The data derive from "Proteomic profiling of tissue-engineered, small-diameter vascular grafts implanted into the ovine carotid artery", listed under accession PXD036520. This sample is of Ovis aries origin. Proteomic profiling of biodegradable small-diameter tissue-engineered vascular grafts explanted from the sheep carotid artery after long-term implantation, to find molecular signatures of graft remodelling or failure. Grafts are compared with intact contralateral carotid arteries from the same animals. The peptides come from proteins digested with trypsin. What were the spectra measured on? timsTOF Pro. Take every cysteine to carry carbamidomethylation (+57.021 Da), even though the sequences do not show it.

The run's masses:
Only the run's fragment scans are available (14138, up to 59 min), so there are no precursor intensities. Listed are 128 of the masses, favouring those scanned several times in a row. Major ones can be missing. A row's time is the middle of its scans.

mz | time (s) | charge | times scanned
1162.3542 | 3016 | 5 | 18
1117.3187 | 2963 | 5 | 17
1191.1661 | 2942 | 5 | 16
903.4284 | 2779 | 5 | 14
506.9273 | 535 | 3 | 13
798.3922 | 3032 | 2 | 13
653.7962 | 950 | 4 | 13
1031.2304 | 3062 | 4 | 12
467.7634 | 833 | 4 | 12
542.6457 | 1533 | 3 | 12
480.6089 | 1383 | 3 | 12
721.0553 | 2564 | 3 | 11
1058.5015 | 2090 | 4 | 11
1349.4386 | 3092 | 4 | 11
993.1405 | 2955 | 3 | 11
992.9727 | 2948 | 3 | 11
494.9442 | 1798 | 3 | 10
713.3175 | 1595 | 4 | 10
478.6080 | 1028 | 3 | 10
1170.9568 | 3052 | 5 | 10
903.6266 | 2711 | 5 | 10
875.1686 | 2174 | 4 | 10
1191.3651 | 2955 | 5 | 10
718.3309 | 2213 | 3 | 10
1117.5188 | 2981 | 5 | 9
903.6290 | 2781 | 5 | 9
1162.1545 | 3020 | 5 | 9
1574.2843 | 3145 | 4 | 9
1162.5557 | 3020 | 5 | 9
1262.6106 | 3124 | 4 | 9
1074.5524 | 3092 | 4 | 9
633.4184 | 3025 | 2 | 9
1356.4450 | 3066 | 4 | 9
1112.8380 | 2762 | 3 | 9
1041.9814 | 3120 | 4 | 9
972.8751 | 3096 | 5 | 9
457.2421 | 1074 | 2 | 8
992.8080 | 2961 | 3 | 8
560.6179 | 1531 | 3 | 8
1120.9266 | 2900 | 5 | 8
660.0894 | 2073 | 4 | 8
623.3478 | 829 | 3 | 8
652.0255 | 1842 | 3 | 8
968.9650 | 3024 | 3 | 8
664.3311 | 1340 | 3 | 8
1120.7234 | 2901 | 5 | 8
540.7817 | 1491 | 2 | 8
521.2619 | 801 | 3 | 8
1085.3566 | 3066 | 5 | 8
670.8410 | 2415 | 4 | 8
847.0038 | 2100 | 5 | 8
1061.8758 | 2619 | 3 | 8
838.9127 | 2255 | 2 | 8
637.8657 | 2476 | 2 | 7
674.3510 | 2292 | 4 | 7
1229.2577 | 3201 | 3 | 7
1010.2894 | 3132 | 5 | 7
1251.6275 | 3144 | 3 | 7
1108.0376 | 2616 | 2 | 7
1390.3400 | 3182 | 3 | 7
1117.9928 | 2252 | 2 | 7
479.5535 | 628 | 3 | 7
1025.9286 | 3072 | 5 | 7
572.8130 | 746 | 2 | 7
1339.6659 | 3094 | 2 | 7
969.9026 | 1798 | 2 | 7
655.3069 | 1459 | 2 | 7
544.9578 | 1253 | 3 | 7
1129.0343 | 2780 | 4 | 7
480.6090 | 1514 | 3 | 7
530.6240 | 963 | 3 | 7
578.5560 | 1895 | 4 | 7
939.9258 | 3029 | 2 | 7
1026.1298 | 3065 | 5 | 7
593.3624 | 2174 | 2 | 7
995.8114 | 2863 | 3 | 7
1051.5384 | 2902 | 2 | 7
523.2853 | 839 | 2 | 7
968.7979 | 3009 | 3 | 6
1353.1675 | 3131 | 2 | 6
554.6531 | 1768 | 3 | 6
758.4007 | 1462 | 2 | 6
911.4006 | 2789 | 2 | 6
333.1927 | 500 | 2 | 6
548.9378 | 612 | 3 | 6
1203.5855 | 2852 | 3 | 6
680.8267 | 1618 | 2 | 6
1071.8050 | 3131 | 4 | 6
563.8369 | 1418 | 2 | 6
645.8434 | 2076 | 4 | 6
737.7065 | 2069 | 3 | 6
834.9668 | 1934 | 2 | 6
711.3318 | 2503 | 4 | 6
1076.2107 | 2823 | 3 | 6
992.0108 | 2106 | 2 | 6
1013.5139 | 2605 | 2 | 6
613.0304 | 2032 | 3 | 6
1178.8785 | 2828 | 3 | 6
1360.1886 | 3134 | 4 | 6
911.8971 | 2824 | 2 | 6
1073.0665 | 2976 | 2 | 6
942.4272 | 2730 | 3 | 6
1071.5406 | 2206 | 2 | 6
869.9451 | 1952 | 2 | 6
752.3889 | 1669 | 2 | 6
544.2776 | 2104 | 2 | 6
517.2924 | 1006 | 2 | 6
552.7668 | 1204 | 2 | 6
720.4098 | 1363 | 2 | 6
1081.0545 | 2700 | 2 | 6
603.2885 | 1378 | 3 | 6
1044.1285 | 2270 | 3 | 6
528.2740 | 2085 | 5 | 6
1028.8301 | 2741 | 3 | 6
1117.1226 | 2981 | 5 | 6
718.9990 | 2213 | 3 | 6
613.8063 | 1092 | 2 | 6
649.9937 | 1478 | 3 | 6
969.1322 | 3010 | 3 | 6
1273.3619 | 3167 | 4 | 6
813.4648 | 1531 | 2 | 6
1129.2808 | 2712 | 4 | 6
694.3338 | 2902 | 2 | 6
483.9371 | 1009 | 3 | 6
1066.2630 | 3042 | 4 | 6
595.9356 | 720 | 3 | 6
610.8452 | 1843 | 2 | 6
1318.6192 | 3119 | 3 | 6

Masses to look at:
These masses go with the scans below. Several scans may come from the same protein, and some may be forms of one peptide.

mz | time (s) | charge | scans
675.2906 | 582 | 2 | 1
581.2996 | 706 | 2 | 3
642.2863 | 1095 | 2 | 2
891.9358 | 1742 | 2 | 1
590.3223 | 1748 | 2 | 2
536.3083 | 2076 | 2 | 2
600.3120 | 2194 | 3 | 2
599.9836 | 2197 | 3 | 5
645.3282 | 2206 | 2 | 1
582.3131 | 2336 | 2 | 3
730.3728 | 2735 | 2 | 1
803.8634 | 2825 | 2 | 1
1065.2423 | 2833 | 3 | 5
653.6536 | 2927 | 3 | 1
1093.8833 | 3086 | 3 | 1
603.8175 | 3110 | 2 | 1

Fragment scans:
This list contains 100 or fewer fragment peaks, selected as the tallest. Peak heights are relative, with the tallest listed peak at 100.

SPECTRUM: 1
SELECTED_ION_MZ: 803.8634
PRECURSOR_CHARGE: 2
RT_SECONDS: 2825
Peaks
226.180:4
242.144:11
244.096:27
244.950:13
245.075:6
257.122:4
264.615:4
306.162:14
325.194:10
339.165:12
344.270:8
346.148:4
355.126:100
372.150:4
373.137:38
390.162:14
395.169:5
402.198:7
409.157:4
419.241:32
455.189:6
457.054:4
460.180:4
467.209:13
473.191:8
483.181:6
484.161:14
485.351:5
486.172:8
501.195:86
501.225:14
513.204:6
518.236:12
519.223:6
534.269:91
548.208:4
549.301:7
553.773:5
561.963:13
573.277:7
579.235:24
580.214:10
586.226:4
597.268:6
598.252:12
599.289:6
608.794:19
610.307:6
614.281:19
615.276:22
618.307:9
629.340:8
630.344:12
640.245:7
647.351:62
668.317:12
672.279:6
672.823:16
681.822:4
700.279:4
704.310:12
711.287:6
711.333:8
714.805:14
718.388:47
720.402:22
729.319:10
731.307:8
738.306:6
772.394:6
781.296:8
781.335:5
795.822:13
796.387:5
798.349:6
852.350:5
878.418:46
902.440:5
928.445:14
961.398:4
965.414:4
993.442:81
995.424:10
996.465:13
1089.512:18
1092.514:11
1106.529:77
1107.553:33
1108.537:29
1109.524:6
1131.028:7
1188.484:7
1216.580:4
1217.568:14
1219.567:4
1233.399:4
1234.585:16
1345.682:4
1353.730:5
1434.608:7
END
Sequence: [Acetyl]-SDQQLDCALDLMR
Certainty: near certain, 99%
Source protein: F-actin-capping protein subunit beta (JEQ12_010171, A0A836D7J4)
Explained peaks: 245.075: b2, 257.122: internal-QQ, 306.162: y2, 355.126: b3-H2O, 372.150: internal-DQQ, 373.137: b3, 419.241: y3, 483.181: b4-H2O, 484.161: b4-NH3, 501.195: b4, 534.269: y4, 553.773: y9++, 608.794: y10-H2O++, 614.281: b5, 629.340: y5-H2O, 647.351: y5, 672.823: y11-H2O++, 681.822: y11++, 711.287: b6-H2O, 718.388: y6, 729.319: b6, 878.418: y7, 993.442: y8, 1089.512: y9-NH3, 1106.529: y9, 1188.484: b10, 1216.580: y10-H2O, 1217.568: y10-NH3, 1234.585: y10

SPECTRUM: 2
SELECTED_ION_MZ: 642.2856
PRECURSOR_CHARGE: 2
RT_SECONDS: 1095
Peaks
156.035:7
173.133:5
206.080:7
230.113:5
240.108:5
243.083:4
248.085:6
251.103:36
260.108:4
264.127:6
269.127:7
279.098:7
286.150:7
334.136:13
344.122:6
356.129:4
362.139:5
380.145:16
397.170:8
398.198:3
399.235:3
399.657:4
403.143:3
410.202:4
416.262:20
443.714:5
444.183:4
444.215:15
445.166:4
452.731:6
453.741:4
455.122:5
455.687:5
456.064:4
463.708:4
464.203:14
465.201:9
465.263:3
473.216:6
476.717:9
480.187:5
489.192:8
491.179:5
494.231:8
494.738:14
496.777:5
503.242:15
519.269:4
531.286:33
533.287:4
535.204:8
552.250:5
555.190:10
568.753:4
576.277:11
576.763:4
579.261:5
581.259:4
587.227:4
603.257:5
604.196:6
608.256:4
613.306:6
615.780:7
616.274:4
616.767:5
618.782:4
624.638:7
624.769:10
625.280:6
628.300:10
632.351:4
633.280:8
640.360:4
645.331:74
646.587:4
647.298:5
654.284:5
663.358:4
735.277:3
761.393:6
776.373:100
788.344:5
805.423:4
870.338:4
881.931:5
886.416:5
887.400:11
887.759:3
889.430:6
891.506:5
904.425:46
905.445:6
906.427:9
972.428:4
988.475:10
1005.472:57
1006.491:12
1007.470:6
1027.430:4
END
Sequence: DYTQMNDLQR
Certainty: near certain, 99%
Source protein: Glutathione peroxidase 1 (GPX1, A0AC11CAF9)
Explained peaks: 230.113: internal-TQ, 251.103: a2, 260.108: internal-QM, 279.098: b2, 286.150: y2-NH3, 380.145: b3, 399.235: y3-NH3, 416.262: y3, 443.714: y7-H2O++, 491.179: b4-NH3, 503.242: y8++, 531.286: y4, 628.300: y5-NH3, 633.280: parent-H2O++, 645.331: y5, 735.277: b6-H2O, 776.373: y6, 886.416: y7-H2O, 887.400: y7-NH3, 904.425: y7, 1005.472: y8

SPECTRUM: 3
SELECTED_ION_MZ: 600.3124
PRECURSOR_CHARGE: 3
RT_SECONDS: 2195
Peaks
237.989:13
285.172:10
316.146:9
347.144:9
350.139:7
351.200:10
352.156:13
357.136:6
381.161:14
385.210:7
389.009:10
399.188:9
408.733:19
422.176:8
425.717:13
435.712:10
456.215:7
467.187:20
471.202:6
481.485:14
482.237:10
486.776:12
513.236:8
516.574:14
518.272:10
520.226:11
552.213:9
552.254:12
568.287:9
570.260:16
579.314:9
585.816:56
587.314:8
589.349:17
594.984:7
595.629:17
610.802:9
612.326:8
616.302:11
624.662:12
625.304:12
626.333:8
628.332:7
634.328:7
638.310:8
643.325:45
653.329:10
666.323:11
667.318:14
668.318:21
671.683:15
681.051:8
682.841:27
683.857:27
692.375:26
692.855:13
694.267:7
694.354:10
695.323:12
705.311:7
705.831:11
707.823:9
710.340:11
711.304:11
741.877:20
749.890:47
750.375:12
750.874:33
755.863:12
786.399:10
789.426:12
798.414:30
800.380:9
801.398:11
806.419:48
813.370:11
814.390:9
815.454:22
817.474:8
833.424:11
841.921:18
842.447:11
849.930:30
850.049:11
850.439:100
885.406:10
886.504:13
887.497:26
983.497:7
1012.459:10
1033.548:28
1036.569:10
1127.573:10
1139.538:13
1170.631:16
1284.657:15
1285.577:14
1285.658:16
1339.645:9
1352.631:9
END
Sequence: VSLDVN[Deamidated]HFAPEELTVK
Certainty: likely, 65%
Also possible: VSLDVNHFAPEELTVK via the M+1 peak (long shot, 30%)
Source protein: Heat shock protein beta-1 (JEQ12_012626, A0A6P7DEW2)
Explained peaks (first sequence): 467.187: internal-DVN[Deamidated]H, 471.202: internal-N[Deamidated]HFA, 585.816: y10++, 589.349: y5, 634.328: y11-H2O++, 643.325: y11++, 683.857: y12-H2O++, 692.855: y12++, 750.375: y13++, 798.414: y7-NH3, 815.454: y7, 841.921: y15-NH3++, 850.439: y15++, 886.504: y8, 1033.548: y9, 1170.631: y10, 1285.658: y11

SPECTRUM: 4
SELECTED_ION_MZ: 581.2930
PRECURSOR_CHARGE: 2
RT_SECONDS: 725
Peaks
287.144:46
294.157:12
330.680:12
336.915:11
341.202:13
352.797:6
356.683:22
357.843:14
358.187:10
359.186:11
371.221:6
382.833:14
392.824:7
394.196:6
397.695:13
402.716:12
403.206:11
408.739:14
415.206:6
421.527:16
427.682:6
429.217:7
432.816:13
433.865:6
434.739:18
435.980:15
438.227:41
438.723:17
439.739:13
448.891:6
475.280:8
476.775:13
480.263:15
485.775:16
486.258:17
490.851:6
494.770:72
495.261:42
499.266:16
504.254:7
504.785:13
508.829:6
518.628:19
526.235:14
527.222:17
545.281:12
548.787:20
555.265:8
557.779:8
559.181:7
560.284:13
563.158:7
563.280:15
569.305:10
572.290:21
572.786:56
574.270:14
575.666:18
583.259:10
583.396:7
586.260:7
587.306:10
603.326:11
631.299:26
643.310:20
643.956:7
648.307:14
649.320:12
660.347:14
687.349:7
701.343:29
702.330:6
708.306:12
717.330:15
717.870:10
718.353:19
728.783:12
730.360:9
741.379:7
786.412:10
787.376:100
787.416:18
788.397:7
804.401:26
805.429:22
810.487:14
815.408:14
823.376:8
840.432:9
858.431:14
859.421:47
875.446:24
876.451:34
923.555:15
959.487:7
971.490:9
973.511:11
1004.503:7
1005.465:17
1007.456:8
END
Sequence: [Acetyl]-MLAGSGSQGRR
Certainty: near certain, 99%
Source protein: Caldesmon 1 (CALD1, A0AC11AMB6)
Explained peaks: 287.144: b2, 330.680: y6++, 371.221: y3-NH3, 394.196: y8-NH3++, 415.206: b4, 429.217: y9-H2O++, 438.227: y9++, 486.258: y10-NH3++, 494.770: y10++, 499.266: y4-NH3, 572.290: parent-H2O++, 572.786: parent-NH3++, 603.326: y5, 660.347: y6, 730.360: y7-NH3, 787.376: y8-NH3, 804.401: y8, 858.431: y9-NH3, 875.446: y9, 971.490: y10-NH3

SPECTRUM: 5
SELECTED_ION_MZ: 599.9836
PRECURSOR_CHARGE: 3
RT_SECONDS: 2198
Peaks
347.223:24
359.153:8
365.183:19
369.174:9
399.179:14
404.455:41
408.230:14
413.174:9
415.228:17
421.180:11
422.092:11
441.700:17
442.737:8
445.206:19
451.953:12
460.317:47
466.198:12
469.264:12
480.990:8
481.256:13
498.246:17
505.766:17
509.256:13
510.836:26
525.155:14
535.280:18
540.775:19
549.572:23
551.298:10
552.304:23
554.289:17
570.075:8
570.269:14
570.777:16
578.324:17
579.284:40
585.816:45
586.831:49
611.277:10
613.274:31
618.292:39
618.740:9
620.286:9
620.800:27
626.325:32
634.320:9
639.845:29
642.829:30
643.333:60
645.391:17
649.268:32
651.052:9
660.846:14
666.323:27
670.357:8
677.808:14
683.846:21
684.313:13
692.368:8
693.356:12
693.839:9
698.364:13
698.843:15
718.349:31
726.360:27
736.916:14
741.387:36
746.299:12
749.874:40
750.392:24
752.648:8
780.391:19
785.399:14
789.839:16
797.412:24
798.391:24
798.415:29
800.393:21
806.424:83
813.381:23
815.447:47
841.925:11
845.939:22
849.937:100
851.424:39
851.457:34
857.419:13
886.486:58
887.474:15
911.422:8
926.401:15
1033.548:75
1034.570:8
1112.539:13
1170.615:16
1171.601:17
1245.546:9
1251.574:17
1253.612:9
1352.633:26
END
Sequence: VSLDVNHFAPEELTVK
Certainty: near certain, 99%
Source protein: Heat shock protein beta-1 (JEQ12_012626, A0A6P7DEW2)
Explained peaks: 347.223: y3, 399.179: internal-NHF, 408.230: y7++, 445.206: internal-FAPE, 460.317: y4, 498.246: internal-VNHF, 540.775: b10++, 585.816: y10++, 634.320: y11-NH3++, 642.829: y11++, 683.846: y12-NH3++, 692.368: y12++, 726.360: b13++, 749.874: y13++, 797.412: y14-H2O++, 798.415: y7-NH3, 806.424: y14++, 815.447: y7, 849.937: y15++, 886.486: y8, 1033.548: y9, 1170.615: y10

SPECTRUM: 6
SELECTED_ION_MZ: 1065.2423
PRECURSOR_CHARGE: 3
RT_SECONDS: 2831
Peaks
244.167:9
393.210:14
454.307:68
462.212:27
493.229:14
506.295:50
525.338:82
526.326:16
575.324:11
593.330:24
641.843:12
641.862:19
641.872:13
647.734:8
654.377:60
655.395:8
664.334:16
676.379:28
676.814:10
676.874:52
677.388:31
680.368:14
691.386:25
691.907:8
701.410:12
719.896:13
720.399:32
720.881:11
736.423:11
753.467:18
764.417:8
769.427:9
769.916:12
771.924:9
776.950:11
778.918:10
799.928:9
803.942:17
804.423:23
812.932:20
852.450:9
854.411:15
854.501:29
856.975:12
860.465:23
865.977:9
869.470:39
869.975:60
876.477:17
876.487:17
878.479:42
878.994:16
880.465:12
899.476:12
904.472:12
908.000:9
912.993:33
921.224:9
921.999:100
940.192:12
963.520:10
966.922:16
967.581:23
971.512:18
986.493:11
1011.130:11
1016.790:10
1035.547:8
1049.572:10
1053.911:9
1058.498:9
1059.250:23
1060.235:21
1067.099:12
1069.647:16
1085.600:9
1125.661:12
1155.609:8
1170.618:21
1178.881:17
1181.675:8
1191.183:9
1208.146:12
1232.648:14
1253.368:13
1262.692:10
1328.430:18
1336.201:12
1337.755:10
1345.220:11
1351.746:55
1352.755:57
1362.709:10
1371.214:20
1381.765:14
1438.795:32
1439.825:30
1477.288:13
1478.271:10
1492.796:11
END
Sequence: KYTLPPGVDPTLVSSSLSPEGTLTVEAPLPK
Certainty: very likely, 90%
Source protein: Heat shock protein beta-1 (JEQ12_012626, A0A6P7DEW2)
Explained peaks: 244.167: y2, 393.210: b3, 454.307: y4, 506.295: b4, 525.338: y5, 641.862: b12++, 654.377: y6, 676.379: y13++, 691.386: b13++, 719.896: y14++, 736.423: y7-NH3, 769.427: b15-H2O++, 769.916: b15-NH3++, 812.932: b16-H2O++, 854.501: y8, 869.470: b17-H2O++, 869.975: b17-NH3++, 878.479: b17++, 912.993: b18-H2O++, 921.999: b18++, 967.581: y9, 971.512: b9, 1059.250: parent-H2O+++, 1125.661: y11, 1170.618: b23++, 1336.201: y27-NH3++, 1351.746: y13, 1352.755: y13 isotope, 1381.765: b13, 1438.795: y14

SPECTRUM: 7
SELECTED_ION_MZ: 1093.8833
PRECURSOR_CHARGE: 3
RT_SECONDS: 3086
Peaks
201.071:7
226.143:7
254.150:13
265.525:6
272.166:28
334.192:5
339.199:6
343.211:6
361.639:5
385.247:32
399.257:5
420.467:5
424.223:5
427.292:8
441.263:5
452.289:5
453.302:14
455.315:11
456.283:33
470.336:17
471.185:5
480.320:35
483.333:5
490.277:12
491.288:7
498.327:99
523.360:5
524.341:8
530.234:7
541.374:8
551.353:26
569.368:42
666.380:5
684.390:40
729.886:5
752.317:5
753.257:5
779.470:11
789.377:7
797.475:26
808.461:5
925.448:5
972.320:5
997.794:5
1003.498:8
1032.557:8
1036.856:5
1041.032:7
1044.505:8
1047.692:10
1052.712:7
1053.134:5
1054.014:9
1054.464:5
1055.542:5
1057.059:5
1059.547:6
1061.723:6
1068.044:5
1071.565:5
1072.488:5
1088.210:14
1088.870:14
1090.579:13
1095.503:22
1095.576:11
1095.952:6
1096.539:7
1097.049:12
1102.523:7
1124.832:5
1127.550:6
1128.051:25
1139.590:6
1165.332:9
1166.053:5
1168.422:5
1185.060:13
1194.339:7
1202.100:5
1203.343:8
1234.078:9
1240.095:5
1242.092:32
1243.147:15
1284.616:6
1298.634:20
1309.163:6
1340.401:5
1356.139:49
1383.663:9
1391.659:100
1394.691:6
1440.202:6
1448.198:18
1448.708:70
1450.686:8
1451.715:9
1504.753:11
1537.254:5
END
Sequence: ATVLLADINDFSAVNDVYKQYFQSSFPAR
Certainty: very likely, 90%
Source protein: Reactive intermediate imine deaminase A homolog (RIDA, A0AC11DBM4)
Explained peaks: 254.150: b3-H2O, 343.211: y3, 385.247: b4, 427.292: internal-TVLL, 470.336: a5, 480.320: b5-H2O, 490.277: y4, 498.327: b5, 541.374: a6, 551.353: b6-H2O, 569.368: b6, 666.380: b7-H2O, 684.390: b7, 779.470: b8-H2O, 797.475: b8, 925.448: y15++, 1003.498: y26+++, 1054.014: y18++, 1088.210: parent-NH3+++, 1102.523: y9, 1127.550: y19++, 1185.060: y20++, 1242.092: y21++, 1298.634: y22++, 1356.139: y23++, 1391.659: y24++, 1448.198: y25++, 1504.753: y26++

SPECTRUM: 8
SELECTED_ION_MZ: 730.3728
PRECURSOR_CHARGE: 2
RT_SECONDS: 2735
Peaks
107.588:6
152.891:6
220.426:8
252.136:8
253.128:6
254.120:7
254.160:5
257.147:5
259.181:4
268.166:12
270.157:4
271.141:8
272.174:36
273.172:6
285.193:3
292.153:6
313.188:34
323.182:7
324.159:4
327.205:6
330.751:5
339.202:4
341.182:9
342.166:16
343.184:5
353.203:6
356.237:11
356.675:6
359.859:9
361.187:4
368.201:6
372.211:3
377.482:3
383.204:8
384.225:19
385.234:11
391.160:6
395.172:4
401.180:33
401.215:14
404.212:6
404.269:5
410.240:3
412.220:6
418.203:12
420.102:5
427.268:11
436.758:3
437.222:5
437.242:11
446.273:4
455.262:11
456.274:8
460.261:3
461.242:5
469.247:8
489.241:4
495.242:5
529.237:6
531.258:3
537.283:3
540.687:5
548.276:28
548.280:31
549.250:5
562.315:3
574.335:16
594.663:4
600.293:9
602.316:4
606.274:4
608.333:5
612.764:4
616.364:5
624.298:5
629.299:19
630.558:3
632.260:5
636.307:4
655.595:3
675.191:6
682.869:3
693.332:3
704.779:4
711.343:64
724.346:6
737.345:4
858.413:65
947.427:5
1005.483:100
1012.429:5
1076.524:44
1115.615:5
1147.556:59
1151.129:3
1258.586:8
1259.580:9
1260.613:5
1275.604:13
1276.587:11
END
Sequence: AIQAAFFYFEPR
Certainty: near certain, 99%
Source protein: Uncharacterized protein (ORM1, A0AC11C2U5)
Explained peaks: 254.160: y2-H2O, 271.141: internal-QAA, 272.174: y2, 285.193: a3, 313.188: b3, 383.204: y3-H2O, 384.225: b4, 401.215: y3, 427.268: a5, 455.262: b5, 531.258: y4-NH3, 548.280: y4, 629.299: y10-H2O++, 693.332: y5-H2O, 711.343: y5, 858.413: y6, 1005.483: y7, 1076.524: y8, 1147.556: y9, 1258.586: y10-NH3, 1259.580: y10-NH3 isotope, 1275.604: y10

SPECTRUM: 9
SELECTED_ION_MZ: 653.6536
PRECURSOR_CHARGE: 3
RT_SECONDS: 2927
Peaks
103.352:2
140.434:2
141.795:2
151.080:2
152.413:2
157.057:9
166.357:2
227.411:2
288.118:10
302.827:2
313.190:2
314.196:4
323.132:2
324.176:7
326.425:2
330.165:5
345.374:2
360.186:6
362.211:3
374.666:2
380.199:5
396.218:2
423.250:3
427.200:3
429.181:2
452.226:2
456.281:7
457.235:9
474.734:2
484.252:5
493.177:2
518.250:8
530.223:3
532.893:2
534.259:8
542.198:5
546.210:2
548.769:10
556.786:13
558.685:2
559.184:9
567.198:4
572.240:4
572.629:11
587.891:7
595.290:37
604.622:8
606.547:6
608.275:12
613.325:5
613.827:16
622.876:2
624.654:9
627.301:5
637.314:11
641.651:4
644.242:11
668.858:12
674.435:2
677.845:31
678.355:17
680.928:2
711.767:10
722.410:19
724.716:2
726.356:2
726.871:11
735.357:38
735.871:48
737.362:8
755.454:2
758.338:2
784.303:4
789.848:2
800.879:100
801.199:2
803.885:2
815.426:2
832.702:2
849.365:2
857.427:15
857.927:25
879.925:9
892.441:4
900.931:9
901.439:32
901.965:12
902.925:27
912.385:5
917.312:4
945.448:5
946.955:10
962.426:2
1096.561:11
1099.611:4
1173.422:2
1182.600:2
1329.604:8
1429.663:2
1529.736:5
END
Sequence: ASSIMDELFQDRFFPR
Certainty: near certain, 99%
Source protein: Uncharacterized protein (LOC101113728, A0AC11ESM5)
Explained peaks: 474.734: y7-NH3++, 556.786: y8++, 613.325: y9++, 677.845: y10++, 722.410: y5, 726.356: y11-H2O++, 735.357: y11++, 800.879: y12++, 857.427: y13++, 857.927: y13++ isotope, 892.441: y14-NH3++, 900.931: y14++

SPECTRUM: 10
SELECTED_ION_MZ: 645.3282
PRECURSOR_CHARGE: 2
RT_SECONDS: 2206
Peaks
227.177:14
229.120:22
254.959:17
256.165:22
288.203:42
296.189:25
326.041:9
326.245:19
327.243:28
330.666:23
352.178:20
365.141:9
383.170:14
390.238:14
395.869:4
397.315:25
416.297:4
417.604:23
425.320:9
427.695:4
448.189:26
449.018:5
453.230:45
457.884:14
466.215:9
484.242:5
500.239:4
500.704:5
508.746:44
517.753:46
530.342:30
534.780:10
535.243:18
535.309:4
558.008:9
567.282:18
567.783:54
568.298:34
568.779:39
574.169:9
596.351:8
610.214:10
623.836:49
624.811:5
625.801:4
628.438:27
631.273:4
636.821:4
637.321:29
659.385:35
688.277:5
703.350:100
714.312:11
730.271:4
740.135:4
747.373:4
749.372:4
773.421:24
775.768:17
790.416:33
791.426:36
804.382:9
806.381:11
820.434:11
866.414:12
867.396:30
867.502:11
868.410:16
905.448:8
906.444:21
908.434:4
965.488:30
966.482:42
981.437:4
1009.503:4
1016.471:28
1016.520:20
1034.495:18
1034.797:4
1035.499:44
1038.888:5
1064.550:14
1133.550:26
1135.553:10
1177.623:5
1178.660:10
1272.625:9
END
Sequence: [Carbamyl]-LVEDMENKIR
Certainty: likely, 70%
Also possible: something unlisted (long shot, 30%)
Source protein: F-actin-capping protein subunit beta (JEQ12_010171, A0A836D7J4), if the peptide is right
Explained peaks: 256.165: b2, 288.203: y2, 416.297: y3, 453.230: y7++, 500.239: b4, 508.746: y8-H2O++, 517.753: y8++, 530.342: y4, 567.282: y9++, 631.273: b5, 636.821: parent-NH3++, 659.385: y5, 790.416: y6, 905.448: y7, 1016.471: y8-H2O, 1034.495: y8, 1133.550: y9

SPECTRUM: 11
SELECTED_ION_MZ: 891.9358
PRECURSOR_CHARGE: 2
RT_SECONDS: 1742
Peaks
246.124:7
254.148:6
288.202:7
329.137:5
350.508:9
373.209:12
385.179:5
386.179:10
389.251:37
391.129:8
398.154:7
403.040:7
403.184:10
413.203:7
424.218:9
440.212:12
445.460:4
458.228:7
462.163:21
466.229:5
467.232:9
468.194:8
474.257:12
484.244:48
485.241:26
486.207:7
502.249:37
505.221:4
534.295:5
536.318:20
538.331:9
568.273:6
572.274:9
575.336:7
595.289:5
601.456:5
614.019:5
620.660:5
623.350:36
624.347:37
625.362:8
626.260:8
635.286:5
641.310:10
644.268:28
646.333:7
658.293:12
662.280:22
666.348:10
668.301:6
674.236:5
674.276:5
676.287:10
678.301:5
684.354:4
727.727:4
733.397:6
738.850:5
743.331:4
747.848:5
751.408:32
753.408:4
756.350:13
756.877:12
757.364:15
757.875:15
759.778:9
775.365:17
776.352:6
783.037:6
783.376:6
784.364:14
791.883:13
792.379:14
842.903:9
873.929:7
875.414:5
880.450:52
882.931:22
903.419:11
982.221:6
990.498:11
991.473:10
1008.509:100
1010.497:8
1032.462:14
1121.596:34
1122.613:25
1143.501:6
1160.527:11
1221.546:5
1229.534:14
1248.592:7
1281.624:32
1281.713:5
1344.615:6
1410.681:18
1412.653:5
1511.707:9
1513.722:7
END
Sequence: VTATECIQEQSFTIR
Certainty: near certain, 99%
Source protein: Integrin beta-2 (ITGB2, Q6ECI6)
Explained peaks: 254.148: b3-H2O, 288.202: y2, 373.209: b4, 389.251: y3, 391.129: internal-TEC, 403.184: internal-TATE, 462.163: internal-ATEC, 474.257: a5, 484.244: b5-H2O, 502.249: b5, 536.318: y4, 623.350: y5, 641.310: y10++, 644.268: b6-H2O, 662.280: b6, 733.397: y6-H2O, 747.848: y12-NH3++, 751.408: y6, 756.350: y12++, 757.364: b7-H2O, 775.365: b7, 783.376: y13-NH3++, 791.883: y13++, 792.379: y13++ isotope, 880.450: y7, 882.931: parent-H2O++, 903.419: b8, 990.498: y8-H2O, 991.473: y8-NH3, 1008.509: y8, 1032.462: b9, 1121.596: y9, 1143.501: b10-NH3, 1160.527: b10, 1229.534: b11-H2O, 1281.624: y10, 1410.681: y11, 1511.707: y12

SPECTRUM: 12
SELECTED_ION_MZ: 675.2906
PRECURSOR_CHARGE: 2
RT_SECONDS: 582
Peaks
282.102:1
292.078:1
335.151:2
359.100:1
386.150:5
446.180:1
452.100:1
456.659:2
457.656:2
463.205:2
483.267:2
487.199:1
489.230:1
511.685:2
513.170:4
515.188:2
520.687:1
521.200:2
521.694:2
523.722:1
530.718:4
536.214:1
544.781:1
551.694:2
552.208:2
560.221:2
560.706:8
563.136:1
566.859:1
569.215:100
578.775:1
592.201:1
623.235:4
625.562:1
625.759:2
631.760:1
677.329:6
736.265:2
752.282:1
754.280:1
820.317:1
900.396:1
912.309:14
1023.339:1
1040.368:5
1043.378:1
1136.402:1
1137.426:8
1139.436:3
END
Sequence: VLPQCECQCR
Certainty: near certain, 99%
Source protein: Integrin beta-2 (ITGB2, Q6ECI6)
Explained peaks: 335.151: y2, 386.150: internal-PQC, 446.180: y3-NH3, 456.659: y6++, 463.205: y3, 511.685: y7-H2O++, 515.188: internal-PQCE, 520.687: y7++, 560.706: y8-NH3++, 569.215: y8++, 623.235: y4, 625.759: y9++, 752.282: y5, 912.309: y6, 1023.339: y7-NH3, 1040.368: y7, 1137.426: y8

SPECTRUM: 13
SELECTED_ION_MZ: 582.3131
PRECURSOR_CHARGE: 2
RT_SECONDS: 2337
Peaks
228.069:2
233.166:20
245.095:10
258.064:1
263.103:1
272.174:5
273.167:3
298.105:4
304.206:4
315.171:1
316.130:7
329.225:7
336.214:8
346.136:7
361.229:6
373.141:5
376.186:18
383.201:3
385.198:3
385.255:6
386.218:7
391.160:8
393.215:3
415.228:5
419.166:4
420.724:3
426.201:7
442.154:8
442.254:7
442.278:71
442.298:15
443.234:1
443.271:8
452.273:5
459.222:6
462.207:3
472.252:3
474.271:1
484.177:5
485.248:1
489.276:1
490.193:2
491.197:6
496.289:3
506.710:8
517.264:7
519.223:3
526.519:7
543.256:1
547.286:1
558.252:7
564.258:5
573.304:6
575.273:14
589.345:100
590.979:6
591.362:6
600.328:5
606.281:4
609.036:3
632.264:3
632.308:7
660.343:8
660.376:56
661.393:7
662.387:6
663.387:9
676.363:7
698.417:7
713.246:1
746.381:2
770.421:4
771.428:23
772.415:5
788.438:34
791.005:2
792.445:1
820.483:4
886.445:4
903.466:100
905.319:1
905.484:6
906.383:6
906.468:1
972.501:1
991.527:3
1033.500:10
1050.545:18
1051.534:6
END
Sequence: LFDQAFGLPR
Certainty: near certain, 99%
Source protein: Heat shock protein beta-1 (JEQ12_012626, A0A6P7DEW2)
Explained peaks: 233.166: a2, 263.103: internal-FD, 272.174: y2, 376.186: b3, 385.255: y3, 386.218: y7-NH3++, 391.160: internal-FDQ, 442.278: y4, 443.234: y8-H2O++, 517.264: y9-NH3++, 547.286: a5, 558.252: b5-NH3, 573.304: parent-H2O++, 575.273: b5, 589.345: y5, 660.376: y6, 771.428: y7-NH3, 788.438: y7, 886.445: y8-NH3, 903.466: y8, 972.501: b9-NH3, 1033.500: y9-NH3, 1050.545: y9

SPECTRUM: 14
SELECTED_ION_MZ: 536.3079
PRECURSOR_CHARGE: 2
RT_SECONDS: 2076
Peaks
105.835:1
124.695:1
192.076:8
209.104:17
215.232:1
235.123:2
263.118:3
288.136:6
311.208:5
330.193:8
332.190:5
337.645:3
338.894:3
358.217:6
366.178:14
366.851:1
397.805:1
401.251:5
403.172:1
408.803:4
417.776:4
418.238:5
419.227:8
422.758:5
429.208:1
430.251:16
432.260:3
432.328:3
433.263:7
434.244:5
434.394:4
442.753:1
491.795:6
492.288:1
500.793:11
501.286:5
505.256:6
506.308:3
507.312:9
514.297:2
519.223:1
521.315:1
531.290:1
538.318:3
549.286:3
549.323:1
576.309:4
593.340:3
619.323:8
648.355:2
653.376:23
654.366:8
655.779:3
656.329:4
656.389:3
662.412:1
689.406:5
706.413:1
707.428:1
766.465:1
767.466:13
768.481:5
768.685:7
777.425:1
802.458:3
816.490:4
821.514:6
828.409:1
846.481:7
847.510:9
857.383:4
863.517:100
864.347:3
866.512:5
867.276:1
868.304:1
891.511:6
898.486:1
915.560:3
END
Sequence: AHPLFAFLR
Certainty: near certain, 99%
Source protein: Glutathione peroxidase 1 (GPX1, A0AC11CAF9)
Explained peaks: 209.104: b2, 358.217: internal-PLF, 432.260: y7++, 500.793: y8++, 506.308: y4, 653.376: y5, 689.406: internal-PLFAFL, 766.465: y6, 846.481: y7-NH3, 863.517: y7

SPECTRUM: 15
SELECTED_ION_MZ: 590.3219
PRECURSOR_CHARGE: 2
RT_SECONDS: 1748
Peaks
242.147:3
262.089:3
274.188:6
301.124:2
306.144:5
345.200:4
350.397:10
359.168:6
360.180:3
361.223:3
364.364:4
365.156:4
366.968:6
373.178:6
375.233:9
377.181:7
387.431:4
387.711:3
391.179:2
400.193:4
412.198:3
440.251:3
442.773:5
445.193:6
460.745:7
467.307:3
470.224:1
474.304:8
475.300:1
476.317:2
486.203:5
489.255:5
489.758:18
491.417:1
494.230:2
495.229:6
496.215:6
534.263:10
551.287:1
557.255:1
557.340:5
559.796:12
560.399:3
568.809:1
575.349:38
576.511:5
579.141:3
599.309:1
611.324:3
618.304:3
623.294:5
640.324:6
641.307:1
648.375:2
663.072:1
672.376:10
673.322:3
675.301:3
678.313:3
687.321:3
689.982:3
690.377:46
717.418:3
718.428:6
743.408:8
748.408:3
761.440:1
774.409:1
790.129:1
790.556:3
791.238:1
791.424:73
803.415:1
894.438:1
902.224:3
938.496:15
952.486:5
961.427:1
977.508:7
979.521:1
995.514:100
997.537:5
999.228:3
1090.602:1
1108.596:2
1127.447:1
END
Sequence: ALGFTDTVTVR
Certainty: near certain, 99%
Source protein: Integrin beta-2 (ITGB2, Q6ECI6)
Explained peaks: 242.147: b3, 274.188: y2, 306.144: internal-GFT, 375.233: y3, 460.745: y8-H2O++, 474.304: y4, 489.255: y9-H2O++, 557.340: y5-H2O, 575.349: y5, 672.376: y6-H2O, 690.377: y6, 791.424: y7, 938.496: y8, 977.508: y9-H2O, 995.514: y9, 1108.596: y10

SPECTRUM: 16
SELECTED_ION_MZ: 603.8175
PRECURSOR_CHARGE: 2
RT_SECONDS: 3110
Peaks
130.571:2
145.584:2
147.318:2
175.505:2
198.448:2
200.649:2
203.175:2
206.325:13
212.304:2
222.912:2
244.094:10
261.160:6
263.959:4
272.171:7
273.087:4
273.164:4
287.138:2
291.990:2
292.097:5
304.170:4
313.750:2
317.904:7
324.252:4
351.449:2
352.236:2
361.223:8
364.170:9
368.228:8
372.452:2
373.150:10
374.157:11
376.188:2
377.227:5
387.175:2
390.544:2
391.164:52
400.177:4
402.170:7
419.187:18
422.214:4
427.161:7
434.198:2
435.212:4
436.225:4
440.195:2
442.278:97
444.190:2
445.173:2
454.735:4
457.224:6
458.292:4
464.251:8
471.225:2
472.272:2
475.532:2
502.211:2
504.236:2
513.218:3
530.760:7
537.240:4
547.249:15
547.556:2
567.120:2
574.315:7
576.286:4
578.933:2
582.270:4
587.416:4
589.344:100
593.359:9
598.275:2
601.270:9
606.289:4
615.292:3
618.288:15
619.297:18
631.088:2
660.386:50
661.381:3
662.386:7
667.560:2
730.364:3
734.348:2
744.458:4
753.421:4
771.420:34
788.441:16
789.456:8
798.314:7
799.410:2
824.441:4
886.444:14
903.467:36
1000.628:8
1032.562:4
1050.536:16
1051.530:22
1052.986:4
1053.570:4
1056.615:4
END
Relative to scan 13, the neutral mass is about 43.01 Da heavier. Recurring here: scan 13's y2, y4, y5, y6, y7, y8 and y9. Moved by the same mass: scan 13's b3 to 419.187, b5 to 618.288.
Sequence: [Carbamyl]-LFDQAFGLPR
Certainty: very likely, 90%
Source protein: Heat shock protein beta-1 (JEQ12_012626, A0A6P7DEW2)
Explained peaks: 244.094: internal-DQ, 272.171: y2, 368.228: y3-NH3, 391.164: internal-FDQ, 419.187: b3, 442.278: y4, 547.249: b4, 589.344: y5, 618.288: b5, 660.386: y6, 771.420: y7-NH3, 788.441: y7, 886.444: y8-NH3, 903.467: y8, 1050.536: y9

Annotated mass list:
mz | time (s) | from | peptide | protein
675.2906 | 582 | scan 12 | VLPQCECQCR | ITGB2
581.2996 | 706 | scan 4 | [Acetyl]-MLAGSGSQGRR | CALD1
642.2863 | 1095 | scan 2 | DYTQMNDLQR | GPX1
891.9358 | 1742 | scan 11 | VTATECIQEQSFTIR | ITGB2
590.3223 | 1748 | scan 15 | ALGFTDTVTVR | ITGB2
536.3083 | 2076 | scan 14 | AHPLFAFLR | GPX1
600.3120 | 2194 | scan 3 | VSLDVN[Deamidated]HFAPEELTVK (uncertain) | Heat shock protein beta-1 (A0A6P7DEW2)
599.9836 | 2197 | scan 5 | VSLDVNHFAPEELTVK | Heat shock protein beta-1 (A0A6P7DEW2)
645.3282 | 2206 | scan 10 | [Carbamyl]-LVEDMENKIR (uncertain) | F-actin-capping protein subunit beta (A0A836D7J4), if the peptide is right
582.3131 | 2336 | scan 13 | LFDQAFGLPR | Heat shock protein beta-1 (A0A6P7DEW2)
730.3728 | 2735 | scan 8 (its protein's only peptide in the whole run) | AIQAAFFYFEPR | ORM1 (rests on one peptide)
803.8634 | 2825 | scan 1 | [Acetyl]-SDQQLDCALDLMR | F-actin-capping protein subunit beta (A0A836D7J4)
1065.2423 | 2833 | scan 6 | KYTLPPGVDPTLVSSSLSPEGTLTVEAPLPK | Heat shock protein beta-1 (A0A6P7DEW2)
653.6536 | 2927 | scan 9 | ASSIMDELFQDRFFPR | Uncharacterized protein (A0AC11ESM5)
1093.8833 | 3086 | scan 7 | ATVLLADINDFSAVNDVYKQYFQSSFPAR | RIDA
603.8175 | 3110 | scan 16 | [Carbamyl]-LFDQAFGLPR | Heat shock protein beta-1 (A0A6P7DEW2)

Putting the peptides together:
- Scans 2 and 14: 2 peptides of Glutathione peroxidase 1 (GPX1, A0AC11CAF9). These scans cover residues 58-67 and 125-133 of its 205 residues.
- Scans 3, 5, 6, 13 and 16: 3 peptides of Heat shock protein beta-1 (JEQ12_012626, A0A6P7DEW2). These scans cover residues 29-38, 93-108 and 137-167 of its 201 residues.
- Scans 11, 12 and 15: 3 peptides of Integrin beta-2 (ITGB2, Q6ECI6). These scans cover residues 415-450 of its 770 residues.